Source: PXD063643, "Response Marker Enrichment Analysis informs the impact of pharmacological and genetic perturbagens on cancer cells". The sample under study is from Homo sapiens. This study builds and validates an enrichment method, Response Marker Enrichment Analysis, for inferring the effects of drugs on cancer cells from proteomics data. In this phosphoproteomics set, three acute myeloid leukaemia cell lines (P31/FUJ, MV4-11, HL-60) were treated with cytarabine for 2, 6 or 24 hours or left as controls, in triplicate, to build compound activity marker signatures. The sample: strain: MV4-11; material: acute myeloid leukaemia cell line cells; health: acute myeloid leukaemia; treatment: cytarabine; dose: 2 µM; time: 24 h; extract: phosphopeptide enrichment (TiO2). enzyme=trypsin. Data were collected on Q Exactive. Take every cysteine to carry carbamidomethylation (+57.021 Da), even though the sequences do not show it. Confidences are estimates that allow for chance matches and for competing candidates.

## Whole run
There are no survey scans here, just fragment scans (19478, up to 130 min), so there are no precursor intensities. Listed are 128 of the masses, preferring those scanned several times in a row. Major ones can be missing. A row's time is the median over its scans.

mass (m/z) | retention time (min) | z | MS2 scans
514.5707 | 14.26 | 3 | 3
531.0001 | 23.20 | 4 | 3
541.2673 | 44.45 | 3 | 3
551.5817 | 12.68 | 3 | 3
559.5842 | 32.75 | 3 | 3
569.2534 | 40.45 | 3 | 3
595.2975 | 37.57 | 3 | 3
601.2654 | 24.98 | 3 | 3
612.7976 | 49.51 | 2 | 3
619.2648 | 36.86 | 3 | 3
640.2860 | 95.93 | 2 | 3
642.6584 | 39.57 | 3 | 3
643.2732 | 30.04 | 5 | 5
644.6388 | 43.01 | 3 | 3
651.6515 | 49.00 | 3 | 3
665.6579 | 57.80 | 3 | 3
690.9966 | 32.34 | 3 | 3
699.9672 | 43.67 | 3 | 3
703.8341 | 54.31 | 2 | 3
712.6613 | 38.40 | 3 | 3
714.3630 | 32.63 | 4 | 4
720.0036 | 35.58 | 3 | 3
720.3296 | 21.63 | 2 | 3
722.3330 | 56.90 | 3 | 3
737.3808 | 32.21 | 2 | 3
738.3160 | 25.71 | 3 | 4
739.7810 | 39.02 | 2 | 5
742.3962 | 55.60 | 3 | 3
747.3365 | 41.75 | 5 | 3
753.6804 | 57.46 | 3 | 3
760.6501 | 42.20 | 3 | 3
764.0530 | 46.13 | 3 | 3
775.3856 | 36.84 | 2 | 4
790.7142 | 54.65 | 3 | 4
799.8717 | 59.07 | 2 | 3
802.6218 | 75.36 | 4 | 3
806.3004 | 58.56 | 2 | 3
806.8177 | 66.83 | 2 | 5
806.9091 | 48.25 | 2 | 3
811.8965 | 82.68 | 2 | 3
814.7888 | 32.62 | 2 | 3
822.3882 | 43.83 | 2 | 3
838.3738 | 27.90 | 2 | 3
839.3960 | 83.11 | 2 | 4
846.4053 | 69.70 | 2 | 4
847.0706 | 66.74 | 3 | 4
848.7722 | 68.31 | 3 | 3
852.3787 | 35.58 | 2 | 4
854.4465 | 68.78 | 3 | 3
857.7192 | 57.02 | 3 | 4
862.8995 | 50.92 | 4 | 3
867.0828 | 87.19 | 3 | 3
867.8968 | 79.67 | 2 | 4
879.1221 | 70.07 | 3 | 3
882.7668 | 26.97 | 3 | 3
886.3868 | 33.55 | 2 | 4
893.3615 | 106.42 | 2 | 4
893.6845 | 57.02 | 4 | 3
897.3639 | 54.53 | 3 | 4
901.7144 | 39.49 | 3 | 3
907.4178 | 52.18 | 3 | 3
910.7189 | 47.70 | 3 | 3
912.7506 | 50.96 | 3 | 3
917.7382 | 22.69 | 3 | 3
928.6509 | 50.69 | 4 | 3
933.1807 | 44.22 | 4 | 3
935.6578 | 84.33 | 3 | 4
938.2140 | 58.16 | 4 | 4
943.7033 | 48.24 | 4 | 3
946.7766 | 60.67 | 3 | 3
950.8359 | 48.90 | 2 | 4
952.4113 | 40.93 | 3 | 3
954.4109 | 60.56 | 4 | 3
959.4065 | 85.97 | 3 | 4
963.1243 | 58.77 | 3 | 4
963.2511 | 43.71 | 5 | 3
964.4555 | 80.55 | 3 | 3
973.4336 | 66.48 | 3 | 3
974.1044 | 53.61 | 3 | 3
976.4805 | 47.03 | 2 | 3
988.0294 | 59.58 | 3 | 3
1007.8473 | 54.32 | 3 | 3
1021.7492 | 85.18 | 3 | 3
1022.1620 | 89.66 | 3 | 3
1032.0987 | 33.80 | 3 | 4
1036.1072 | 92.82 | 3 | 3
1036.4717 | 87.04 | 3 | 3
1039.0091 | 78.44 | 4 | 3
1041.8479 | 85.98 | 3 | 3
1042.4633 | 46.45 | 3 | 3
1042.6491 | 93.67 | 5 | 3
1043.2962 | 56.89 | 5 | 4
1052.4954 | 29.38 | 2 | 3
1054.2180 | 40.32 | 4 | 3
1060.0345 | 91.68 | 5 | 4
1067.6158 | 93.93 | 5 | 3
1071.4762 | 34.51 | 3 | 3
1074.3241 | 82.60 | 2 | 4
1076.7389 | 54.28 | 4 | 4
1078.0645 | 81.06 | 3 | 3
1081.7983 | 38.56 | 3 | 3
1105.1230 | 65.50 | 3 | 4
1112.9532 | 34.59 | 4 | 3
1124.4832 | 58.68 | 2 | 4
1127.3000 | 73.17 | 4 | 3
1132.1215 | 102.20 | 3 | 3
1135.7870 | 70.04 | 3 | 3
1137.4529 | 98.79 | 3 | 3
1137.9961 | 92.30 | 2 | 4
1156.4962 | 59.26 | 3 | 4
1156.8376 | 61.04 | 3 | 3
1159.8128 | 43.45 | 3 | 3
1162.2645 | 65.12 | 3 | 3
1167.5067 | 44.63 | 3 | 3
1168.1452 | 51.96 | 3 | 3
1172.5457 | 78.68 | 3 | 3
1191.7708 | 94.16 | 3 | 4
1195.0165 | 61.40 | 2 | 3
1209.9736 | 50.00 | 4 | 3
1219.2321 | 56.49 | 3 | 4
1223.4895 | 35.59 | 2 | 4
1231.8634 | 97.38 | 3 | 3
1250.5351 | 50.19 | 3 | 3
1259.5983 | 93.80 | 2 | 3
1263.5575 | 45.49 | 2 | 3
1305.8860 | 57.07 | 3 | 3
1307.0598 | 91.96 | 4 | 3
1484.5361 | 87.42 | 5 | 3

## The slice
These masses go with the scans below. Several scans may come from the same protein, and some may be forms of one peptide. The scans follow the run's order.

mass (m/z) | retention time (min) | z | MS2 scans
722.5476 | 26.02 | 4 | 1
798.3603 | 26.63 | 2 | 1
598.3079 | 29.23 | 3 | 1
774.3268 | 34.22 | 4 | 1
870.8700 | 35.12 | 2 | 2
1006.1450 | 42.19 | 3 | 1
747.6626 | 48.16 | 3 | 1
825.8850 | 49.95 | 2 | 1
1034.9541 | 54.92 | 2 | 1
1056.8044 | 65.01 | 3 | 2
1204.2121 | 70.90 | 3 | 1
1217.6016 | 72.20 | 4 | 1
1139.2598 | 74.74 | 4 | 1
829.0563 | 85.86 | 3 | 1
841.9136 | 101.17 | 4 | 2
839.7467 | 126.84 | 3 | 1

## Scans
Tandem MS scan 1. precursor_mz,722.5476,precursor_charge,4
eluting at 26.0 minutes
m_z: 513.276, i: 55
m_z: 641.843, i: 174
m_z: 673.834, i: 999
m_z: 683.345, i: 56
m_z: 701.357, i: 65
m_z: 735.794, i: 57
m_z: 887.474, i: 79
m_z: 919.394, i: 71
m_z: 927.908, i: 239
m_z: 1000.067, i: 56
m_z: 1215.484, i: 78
Top candidate: RATS(ph)PSS(ph)SVSGDFDDGHHSVSTPGPSR (prob. 0.10); RATS(ph)PS(ph)SSVSGDFDDGHHSVSTPGPSR (prob. 0.10); RATS(ph)PSSS(ph)VSGDFDDGHHSVSTPGPSR (prob. 0.10); RAT(ph)S(ph)PSSSVSGDFDDGHHSVSTPGPSR (prob. 0.05)
The doubt is over which residue is modified.
Fragment ions for the leading candidate:
m/z 513.276: y5
m/z 701.357: y7
m/z 887.474: y9
m/z 927.908: y18++
m/z 683.345: y7-H2O
m/z 919.394: y18-NH3++

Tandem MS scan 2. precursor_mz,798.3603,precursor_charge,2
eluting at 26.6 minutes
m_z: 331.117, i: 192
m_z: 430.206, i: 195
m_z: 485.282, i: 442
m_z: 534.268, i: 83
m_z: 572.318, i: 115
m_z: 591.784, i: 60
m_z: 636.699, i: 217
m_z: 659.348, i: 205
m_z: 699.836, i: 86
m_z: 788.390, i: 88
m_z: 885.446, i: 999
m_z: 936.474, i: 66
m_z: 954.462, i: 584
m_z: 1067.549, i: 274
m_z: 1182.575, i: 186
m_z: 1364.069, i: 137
Top candidate: VTNDIS(ph)PESSPGVGR with an M+1 precursor (prob. 0.98)
Fragment ions:
m/z 485.282: y5
m/z 572.318: y6
m/z 659.348: y7
m/z 788.390: y8
m/z 885.446: y9
m/z 954.462: y10-H3PO4
m/z 1067.549: y11-H3PO4
m/z 1182.575: y12-H3PO4

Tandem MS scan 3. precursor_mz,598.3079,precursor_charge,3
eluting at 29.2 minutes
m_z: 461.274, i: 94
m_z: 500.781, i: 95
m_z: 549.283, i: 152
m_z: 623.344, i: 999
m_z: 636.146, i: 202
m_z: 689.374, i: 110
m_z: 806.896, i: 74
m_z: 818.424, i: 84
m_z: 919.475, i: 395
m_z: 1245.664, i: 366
Top candidate: AVT(ph)PVPTKTEEVSNLK (prob. 0.90)
Fragment ions:
m/z 461.274: y4
m/z 689.374: y6
m/z 818.424: y7
m/z 919.475: y8
m/z 1245.664: y11
m/z 623.344: y11++

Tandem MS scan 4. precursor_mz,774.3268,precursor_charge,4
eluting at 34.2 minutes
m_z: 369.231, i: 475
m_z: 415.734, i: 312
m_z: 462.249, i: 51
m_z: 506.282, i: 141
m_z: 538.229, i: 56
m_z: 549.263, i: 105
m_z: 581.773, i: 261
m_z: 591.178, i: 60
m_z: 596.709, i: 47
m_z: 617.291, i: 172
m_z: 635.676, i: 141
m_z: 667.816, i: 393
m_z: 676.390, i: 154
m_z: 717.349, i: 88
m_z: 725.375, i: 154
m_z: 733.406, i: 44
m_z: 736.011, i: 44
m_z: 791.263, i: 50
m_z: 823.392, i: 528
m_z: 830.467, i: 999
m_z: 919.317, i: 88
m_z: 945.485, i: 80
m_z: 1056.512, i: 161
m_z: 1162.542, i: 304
Top candidate: AGEPNS(ph)PDAEEANSPDVTAGCDPAGVHPPR (prob. 0.75); AGEPNSPDAEEANS(ph)PDVTAGCDPAGVHPPR (prob. 0.15)
The doubt is over which residue is modified.
Fragment ions for the leading candidate:
m/z 506.282: y4
m/z 733.406: y7
m/z 830.467: y8
m/z 415.734: y8++
m/z 945.485: y9
m/z 1162.542: y11
m/z 581.773: y11++
m/z 617.291: y12++
m/z 667.816: y13++
m/z 717.349: y14++
m/z 823.392: y16++
m/z 549.263: y16+++
m/z 919.317: b9
m/z 538.229: b6-H3PO4
m/z 591.178: int. PNS(ph)PD

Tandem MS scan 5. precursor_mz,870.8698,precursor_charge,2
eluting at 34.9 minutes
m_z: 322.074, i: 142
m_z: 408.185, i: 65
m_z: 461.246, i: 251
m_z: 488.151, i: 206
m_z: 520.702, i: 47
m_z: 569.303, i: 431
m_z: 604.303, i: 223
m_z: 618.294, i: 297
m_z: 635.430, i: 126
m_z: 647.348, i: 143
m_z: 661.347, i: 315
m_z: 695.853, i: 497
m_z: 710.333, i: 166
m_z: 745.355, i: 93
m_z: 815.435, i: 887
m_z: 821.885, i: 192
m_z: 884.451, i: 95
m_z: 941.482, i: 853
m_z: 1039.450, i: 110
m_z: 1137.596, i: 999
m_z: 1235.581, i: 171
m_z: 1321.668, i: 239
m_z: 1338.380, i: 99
Top candidate: GPS(ph)PSPVGS(ph)PASVAQSR (prob. 0.90)
Fragment ions:
m/z 461.246: y4
m/z 647.348: y6
m/z 815.435: y8
m/z 1039.450: y10
m/z 1235.581: y12
m/z 618.294: y12++
m/z 710.333: y14++
m/z 322.074: b3
m/z 884.451: y9-H3PO4
m/z 941.482: y10-H3PO4
m/z 1137.596: y12-H3PO4
m/z 569.303: y12-H3PO4++
m/z 1321.668: y14-H3PO4
m/z 661.347: y14-H3PO4++
m/z 408.185: b5-H3PO4
m/z 488.151: b5-H2O
m/z 604.303: b7-H3PO4
m/z 821.885: precursor-H3PO4++

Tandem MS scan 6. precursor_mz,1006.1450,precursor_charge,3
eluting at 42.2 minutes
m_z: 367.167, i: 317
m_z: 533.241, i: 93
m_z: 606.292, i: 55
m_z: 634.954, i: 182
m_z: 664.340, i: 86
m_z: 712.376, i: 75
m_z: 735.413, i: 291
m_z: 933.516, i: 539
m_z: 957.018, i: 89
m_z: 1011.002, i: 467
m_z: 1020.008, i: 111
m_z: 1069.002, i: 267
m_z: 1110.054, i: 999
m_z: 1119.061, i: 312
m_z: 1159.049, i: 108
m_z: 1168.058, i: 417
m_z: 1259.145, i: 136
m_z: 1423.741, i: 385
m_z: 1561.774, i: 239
Top candidate: EPSAPSIPTPAYQSS(ph)PAGGHAPTPPTPAPR (prob. 0.50); EPSAPSIPTPAYQS(ph)SPAGGHAPTPPTPAPR (prob. 0.05)
The doubt is over which residue is modified.
Fragment ions for the leading candidate:
m/z 735.413: y7
m/z 933.516: y9
m/z 1423.741: y15
m/z 712.376: y15++
m/z 1069.002: y21++
m/z 1168.058: y23++
m/z 1020.008: y21-H3PO4++
m/z 1119.061: y23-H3PO4++
m/z 1159.049: y23-H2O++
m/z 367.167: b4-H2O
m/z 664.340: b7-H2O

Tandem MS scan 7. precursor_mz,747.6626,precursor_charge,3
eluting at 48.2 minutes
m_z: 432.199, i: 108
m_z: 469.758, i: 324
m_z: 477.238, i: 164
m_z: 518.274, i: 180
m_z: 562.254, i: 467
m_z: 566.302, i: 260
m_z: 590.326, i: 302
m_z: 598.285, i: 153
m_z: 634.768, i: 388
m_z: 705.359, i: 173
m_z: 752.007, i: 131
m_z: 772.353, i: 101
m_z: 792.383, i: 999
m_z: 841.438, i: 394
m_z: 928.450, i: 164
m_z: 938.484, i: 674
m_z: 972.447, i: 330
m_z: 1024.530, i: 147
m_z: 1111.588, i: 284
Top candidate: LSPPSSSAASSYS(ph)FSDLNSTR (prob. 0.35); LSPPSSSAASSY(ph)SFSDLNSTR (prob. 0.20); LS(ph)PPSSSAASSYSFSDLNSTR (prob. 0.15); LSPPSSSAASS(ph)YSFSDLNSTR (prob. 0.05)
The doubt is over which residue is modified.
Fragment ions for the leading candidate:
m/z 477.238: y4
m/z 590.326: y5
m/z 705.359: y6
m/z 792.383: y7
m/z 972.447: b11

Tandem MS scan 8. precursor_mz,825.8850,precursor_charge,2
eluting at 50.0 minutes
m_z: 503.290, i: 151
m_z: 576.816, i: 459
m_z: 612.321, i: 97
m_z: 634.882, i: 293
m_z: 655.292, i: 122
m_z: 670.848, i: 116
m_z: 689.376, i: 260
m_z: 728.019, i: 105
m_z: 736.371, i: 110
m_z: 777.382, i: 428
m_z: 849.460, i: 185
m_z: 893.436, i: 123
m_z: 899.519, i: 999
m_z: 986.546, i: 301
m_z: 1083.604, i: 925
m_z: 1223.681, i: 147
Top candidate: DVDAS(ph)PSPLSVQDLK (prob. 0.99)
Fragment ions:
m/z 503.290: y4
m/z 689.376: y6
m/z 899.519: y8
m/z 986.546: y9
m/z 1083.604: y10
m/z 576.816: y11-H3PO4++
m/z 1223.681: y12-H3PO4

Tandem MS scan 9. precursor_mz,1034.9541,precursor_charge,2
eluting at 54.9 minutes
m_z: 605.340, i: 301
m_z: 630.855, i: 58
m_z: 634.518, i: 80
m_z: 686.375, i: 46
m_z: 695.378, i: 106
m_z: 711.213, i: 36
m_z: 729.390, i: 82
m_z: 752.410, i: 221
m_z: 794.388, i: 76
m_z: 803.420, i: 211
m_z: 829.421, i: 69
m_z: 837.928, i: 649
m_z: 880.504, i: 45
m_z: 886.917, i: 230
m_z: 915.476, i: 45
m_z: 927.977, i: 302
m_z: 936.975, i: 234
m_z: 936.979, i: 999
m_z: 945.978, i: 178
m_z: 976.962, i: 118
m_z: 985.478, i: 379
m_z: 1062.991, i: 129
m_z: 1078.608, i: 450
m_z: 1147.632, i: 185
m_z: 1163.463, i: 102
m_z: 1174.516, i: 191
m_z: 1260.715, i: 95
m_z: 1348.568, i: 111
Top candidate: TPS(ph)SEEIS(ph)PTKFPGLYR (prob. 0.70); TPSS(ph)EEIS(ph)PTKFPGLYR (prob. 0.15); T(ph)PSSEEIS(ph)PTKFPGLYR (prob. 0.10)
The doubt is over which residue is modified.
Fragment ions for the leading candidate:
m/z 605.340: y5
m/z 752.410: y6
m/z 880.504: y7
m/z 1078.608: y9
m/z 711.213: b6
m/z 1147.632: y10-H3PO4
m/z 1260.715: y11-H3PO4
m/z 630.855: y11-H3PO4++
m/z 695.378: y12-H3PO4++
m/z 803.420: y14-H3PO4++
m/z 886.917: y15-H3PO4++

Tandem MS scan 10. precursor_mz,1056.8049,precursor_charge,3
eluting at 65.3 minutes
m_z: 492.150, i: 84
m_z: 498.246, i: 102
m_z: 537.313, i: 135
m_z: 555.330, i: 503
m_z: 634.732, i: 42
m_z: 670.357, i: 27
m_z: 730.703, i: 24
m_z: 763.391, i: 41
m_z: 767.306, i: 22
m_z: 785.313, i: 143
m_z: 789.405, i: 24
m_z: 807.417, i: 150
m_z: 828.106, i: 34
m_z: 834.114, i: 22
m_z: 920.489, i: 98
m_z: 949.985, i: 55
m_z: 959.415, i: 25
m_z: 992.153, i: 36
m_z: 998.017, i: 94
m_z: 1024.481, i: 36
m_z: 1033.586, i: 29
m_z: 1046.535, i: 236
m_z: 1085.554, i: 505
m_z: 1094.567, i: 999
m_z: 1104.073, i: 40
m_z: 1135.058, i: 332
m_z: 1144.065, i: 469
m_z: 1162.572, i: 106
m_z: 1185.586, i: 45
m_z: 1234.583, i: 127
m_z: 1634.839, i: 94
Top candidate: SCDEPLT(ph)PPPHS(ph)PTSMLQLIHDPVSPR (prob. 0.30); SCDEPLT(ph)PPPHSPTS(ph)MLQLIHDPVSPR (prob. 0.10); S(ph)CDEPLTPPPHS(ph)PTSMLQLIHDPVSPR (prob. 0.05); SCDEPLT(ph)PPPHSPT(ph)SMLQLIHDPVSPR (prob. 0.05)
The doubt is over which residue is modified.
Fragment ions for the leading candidate:
m/z 555.330: y5
m/z 670.357: y6
m/z 807.417: y7
m/z 1033.586: y9
m/z 537.313: y5-H2O
m/z 789.405: y7-H2O
m/z 1135.058: y20-NH3++
m/z 785.313: b7-H3PO4

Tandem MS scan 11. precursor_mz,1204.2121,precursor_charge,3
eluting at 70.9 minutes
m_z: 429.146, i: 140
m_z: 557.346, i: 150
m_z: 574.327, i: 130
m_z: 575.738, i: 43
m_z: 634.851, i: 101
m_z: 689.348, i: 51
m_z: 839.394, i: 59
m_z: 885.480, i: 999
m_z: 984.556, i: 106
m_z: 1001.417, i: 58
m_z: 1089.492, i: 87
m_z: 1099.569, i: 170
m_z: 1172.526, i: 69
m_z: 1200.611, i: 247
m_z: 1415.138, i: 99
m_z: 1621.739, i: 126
Top candidate: (ac)-MDSAGQDINLNS(ph)PNKGLLSDSMTDVPVDTGVAAR (prob. 0.30); (ac)-MDSAGQDINLNSPNKGLLS(ph)DSMTDVPVDTGVAAR (prob. 0.10); (ac)-MDSAGQDINLNSPNKGLLSDS(ph)MTDVPVDTGVAAR (prob. 0.10); (ac)-MDS(ph)AGQDINLNSPNKGLLSDSMTDVPVDTGVAAR (prob. 0.05)
The doubt is over which residue is modified.
Fragment ions for the leading candidate:
m/z 574.327: y6
m/z 689.348: y7
m/z 885.480: y9
m/z 984.556: y10
m/z 1099.569: y11
m/z 1200.611: y12
m/z 429.146: b4-H2O

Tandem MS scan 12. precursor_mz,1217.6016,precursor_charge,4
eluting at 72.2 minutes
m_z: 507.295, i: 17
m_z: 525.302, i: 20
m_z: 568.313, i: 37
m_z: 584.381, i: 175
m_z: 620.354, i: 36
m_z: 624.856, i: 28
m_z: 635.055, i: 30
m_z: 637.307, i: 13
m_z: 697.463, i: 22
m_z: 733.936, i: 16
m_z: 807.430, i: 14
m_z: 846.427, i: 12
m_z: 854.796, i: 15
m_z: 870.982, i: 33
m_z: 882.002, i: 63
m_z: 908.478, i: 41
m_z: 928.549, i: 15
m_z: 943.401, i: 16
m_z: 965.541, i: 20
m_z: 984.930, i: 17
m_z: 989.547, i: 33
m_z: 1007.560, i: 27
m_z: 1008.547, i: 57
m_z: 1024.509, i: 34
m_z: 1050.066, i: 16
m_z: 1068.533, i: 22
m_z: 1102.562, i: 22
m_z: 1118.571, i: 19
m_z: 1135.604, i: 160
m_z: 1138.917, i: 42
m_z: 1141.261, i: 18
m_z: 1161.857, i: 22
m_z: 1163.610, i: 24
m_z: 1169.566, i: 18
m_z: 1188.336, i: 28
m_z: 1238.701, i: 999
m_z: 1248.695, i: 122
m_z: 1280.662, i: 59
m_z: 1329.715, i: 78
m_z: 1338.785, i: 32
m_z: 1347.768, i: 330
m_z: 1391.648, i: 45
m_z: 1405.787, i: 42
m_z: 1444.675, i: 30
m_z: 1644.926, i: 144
Top candidate: unassigned

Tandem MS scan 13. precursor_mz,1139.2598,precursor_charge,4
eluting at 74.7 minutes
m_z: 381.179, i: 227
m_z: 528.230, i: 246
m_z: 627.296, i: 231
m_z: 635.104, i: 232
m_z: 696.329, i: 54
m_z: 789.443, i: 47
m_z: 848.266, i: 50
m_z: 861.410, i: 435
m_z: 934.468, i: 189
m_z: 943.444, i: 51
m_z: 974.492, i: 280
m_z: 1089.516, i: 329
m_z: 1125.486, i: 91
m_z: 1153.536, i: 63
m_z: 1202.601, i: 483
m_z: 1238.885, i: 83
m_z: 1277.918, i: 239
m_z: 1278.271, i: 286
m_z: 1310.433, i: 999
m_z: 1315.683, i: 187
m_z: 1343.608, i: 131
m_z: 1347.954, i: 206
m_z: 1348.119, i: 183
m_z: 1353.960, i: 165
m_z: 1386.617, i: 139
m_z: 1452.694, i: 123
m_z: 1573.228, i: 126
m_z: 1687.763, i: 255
Top candidate: DPSVEVTQDLIDES(ph)EEERFEEMPETSHLIDLPTCELNK (prob. 0.20); DPSVEVTQDLIDESEEERFEEMPETS(ph)HLIDLPTCELNK (prob. 0.15); DPSVEVTQDLIDESEEERFEEMPET(ph)SHLIDLPTCELNK (prob. 0.15); DPSVEVT(ph)QDLIDESEEERFEEMPETSHLIDLPTCELNK (prob. 0.05)
The doubt is over which residue is modified.
Fragment ions for the leading candidate:
m/z 861.410: y7
m/z 974.492: y8
m/z 1089.516: y9
m/z 1202.601: y10
m/z 1315.683: y11
m/z 528.230: b5
m/z 627.296: b6
m/z 381.179: b4-H2O

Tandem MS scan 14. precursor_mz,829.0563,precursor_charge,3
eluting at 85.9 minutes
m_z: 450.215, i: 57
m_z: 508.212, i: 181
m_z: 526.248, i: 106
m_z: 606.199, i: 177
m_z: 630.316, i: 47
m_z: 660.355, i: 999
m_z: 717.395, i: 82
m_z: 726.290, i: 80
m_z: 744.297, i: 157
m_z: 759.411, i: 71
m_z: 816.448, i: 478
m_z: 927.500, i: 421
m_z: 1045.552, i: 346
Top candidate: (pyro)-QFS(ph)PTMSPTLSSITQGVPLDTSK (prob. 0.55); (pyro)-QFSPTMS(ph)PTLSSITQGVPLDTSK (prob. 0.20); (pyro)-QFSPT(ph)MSPTLSSITQGVPLDTSK (prob. 0.05)
The doubt is over which residue is modified.
Fragment ions for the leading candidate:
m/z 450.215: y4
m/z 660.355: y6
m/z 759.411: y7
m/z 816.448: y8
m/z 1045.552: y10
m/z 606.199: b5-H2O
m/z 744.297: b7-H3PO4

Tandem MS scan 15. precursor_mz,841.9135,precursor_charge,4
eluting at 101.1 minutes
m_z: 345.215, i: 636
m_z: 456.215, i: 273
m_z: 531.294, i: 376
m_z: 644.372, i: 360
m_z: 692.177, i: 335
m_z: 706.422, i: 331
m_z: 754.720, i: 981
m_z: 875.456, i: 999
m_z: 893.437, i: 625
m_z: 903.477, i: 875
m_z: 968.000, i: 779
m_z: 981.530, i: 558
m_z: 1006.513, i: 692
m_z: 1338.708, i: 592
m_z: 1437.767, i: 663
Top candidate: S(ph)PLTAASPGELPTEGAGPDVVEDISHLLADVAR (prob. 0.55); SPLTAAS(ph)PGELPTEGAGPDVVEDISHLLADVAR (prob. 0.25)
The doubt is over which residue is modified.
Fragment ions for the leading candidate:
m/z 531.294: y5
m/z 644.372: y6
m/z 981.530: y9
m/z 1338.708: y12
m/z 1437.767: y13
m/z 903.477: y17++
m/z 893.437: b10-H3PO4
m/z 1006.513: b11-H3PO4

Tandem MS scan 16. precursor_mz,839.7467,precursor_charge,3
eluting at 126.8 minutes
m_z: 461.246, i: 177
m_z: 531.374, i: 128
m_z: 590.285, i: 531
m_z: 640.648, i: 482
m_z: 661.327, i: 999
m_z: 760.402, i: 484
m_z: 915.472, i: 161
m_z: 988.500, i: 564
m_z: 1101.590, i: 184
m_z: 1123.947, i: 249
Top candidate: S(ph)ASLLS(ph)LQTELLLDLVAEAQSR (prob. 0.20); SAS(ph)LLS(ph)LQTELLLDLVAEAQSR (prob. 0.20); S(ph)AS(ph)LLSLQTELLLDLVAEAQSR (prob. 0.20); SASLLS(ph)LQT(ph)ELLLDLVAEAQSR (prob. 0.10)
The doubt is over which residue is modified.
Fragment ions for the leading candidate:
m/z 461.246: y4
m/z 590.285: y5
m/z 661.327: y6
m/z 760.402: y7
m/z 988.500: y9
m/z 1101.590: y10

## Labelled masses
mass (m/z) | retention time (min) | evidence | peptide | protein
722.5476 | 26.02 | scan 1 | RATS(ph)PSS(ph)SVSGDFDDGHHSVSTPGPSR (only a guess) | PBRM1, if the peptide is right
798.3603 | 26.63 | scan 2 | VTNDIS(ph)PESSPGVGR with an M+1 precursor | PCM1
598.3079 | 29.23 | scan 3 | AVT(ph)PVPTKTEEVSNLK | LARP1
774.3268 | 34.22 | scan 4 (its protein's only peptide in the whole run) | AGEPNS(ph)PDAEEANSPDVTAGCDPAGVHPPR (site uncertain) | NSUN2 (rests on one peptide)
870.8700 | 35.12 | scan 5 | GPS(ph)PSPVGS(ph)PASVAQSR | ARID1A
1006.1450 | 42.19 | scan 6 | EPSAPSIPTPAYQSS(ph)PAGGHAPTPPTPAPR (uncertain) | PDCD6IP, if the peptide is right
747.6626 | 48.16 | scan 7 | LSPPSSSAASSYS(ph)FSDLNSTR (only a guess) | EMD, if the peptide is right
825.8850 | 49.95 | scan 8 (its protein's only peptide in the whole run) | DVDAS(ph)PSPLSVQDLK | SUGP1 (rests on one peptide)
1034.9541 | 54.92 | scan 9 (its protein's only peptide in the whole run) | TPS(ph)SEEIS(ph)PTKFPGLYR (site uncertain) | RALBP1 (rests on one peptide)
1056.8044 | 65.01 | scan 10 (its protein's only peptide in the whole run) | SCDEPLT(ph)PPPHS(ph)PTSMLQLIHDPVSPR (only a guess) | KDM2A, if the peptide is right (rests on one peptide)
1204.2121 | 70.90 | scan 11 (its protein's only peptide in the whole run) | (ac)-MDSAGQDINLNS(ph)PNKGLLSDSMTDVPVDTGVAAR (only a guess) | TPD52L2, if the peptide is right (rests on one peptide)
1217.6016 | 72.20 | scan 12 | unlabelled | -
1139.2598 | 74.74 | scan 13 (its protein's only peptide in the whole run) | DPSVEVTQDLIDES(ph)EEERFEEMPETSHLIDLPTCELNK (only a guess) | PPP4R3B, if the peptide is right (rests on one peptide)
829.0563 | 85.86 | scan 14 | (pyro)-QFS(ph)PTMSPTLSSITQGVPLDTSK (site uncertain) | CRTC2
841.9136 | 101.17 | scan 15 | S(ph)PLTAASPGELPTEGAGPDVVEDISHLLADVAR (site uncertain) | ARHGAP45
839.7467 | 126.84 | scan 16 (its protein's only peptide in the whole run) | S(ph)ASLLS(ph)LQTELLLDLVAEAQSR (only a guess) | GPSM3, if the peptide is right (rests on one peptide)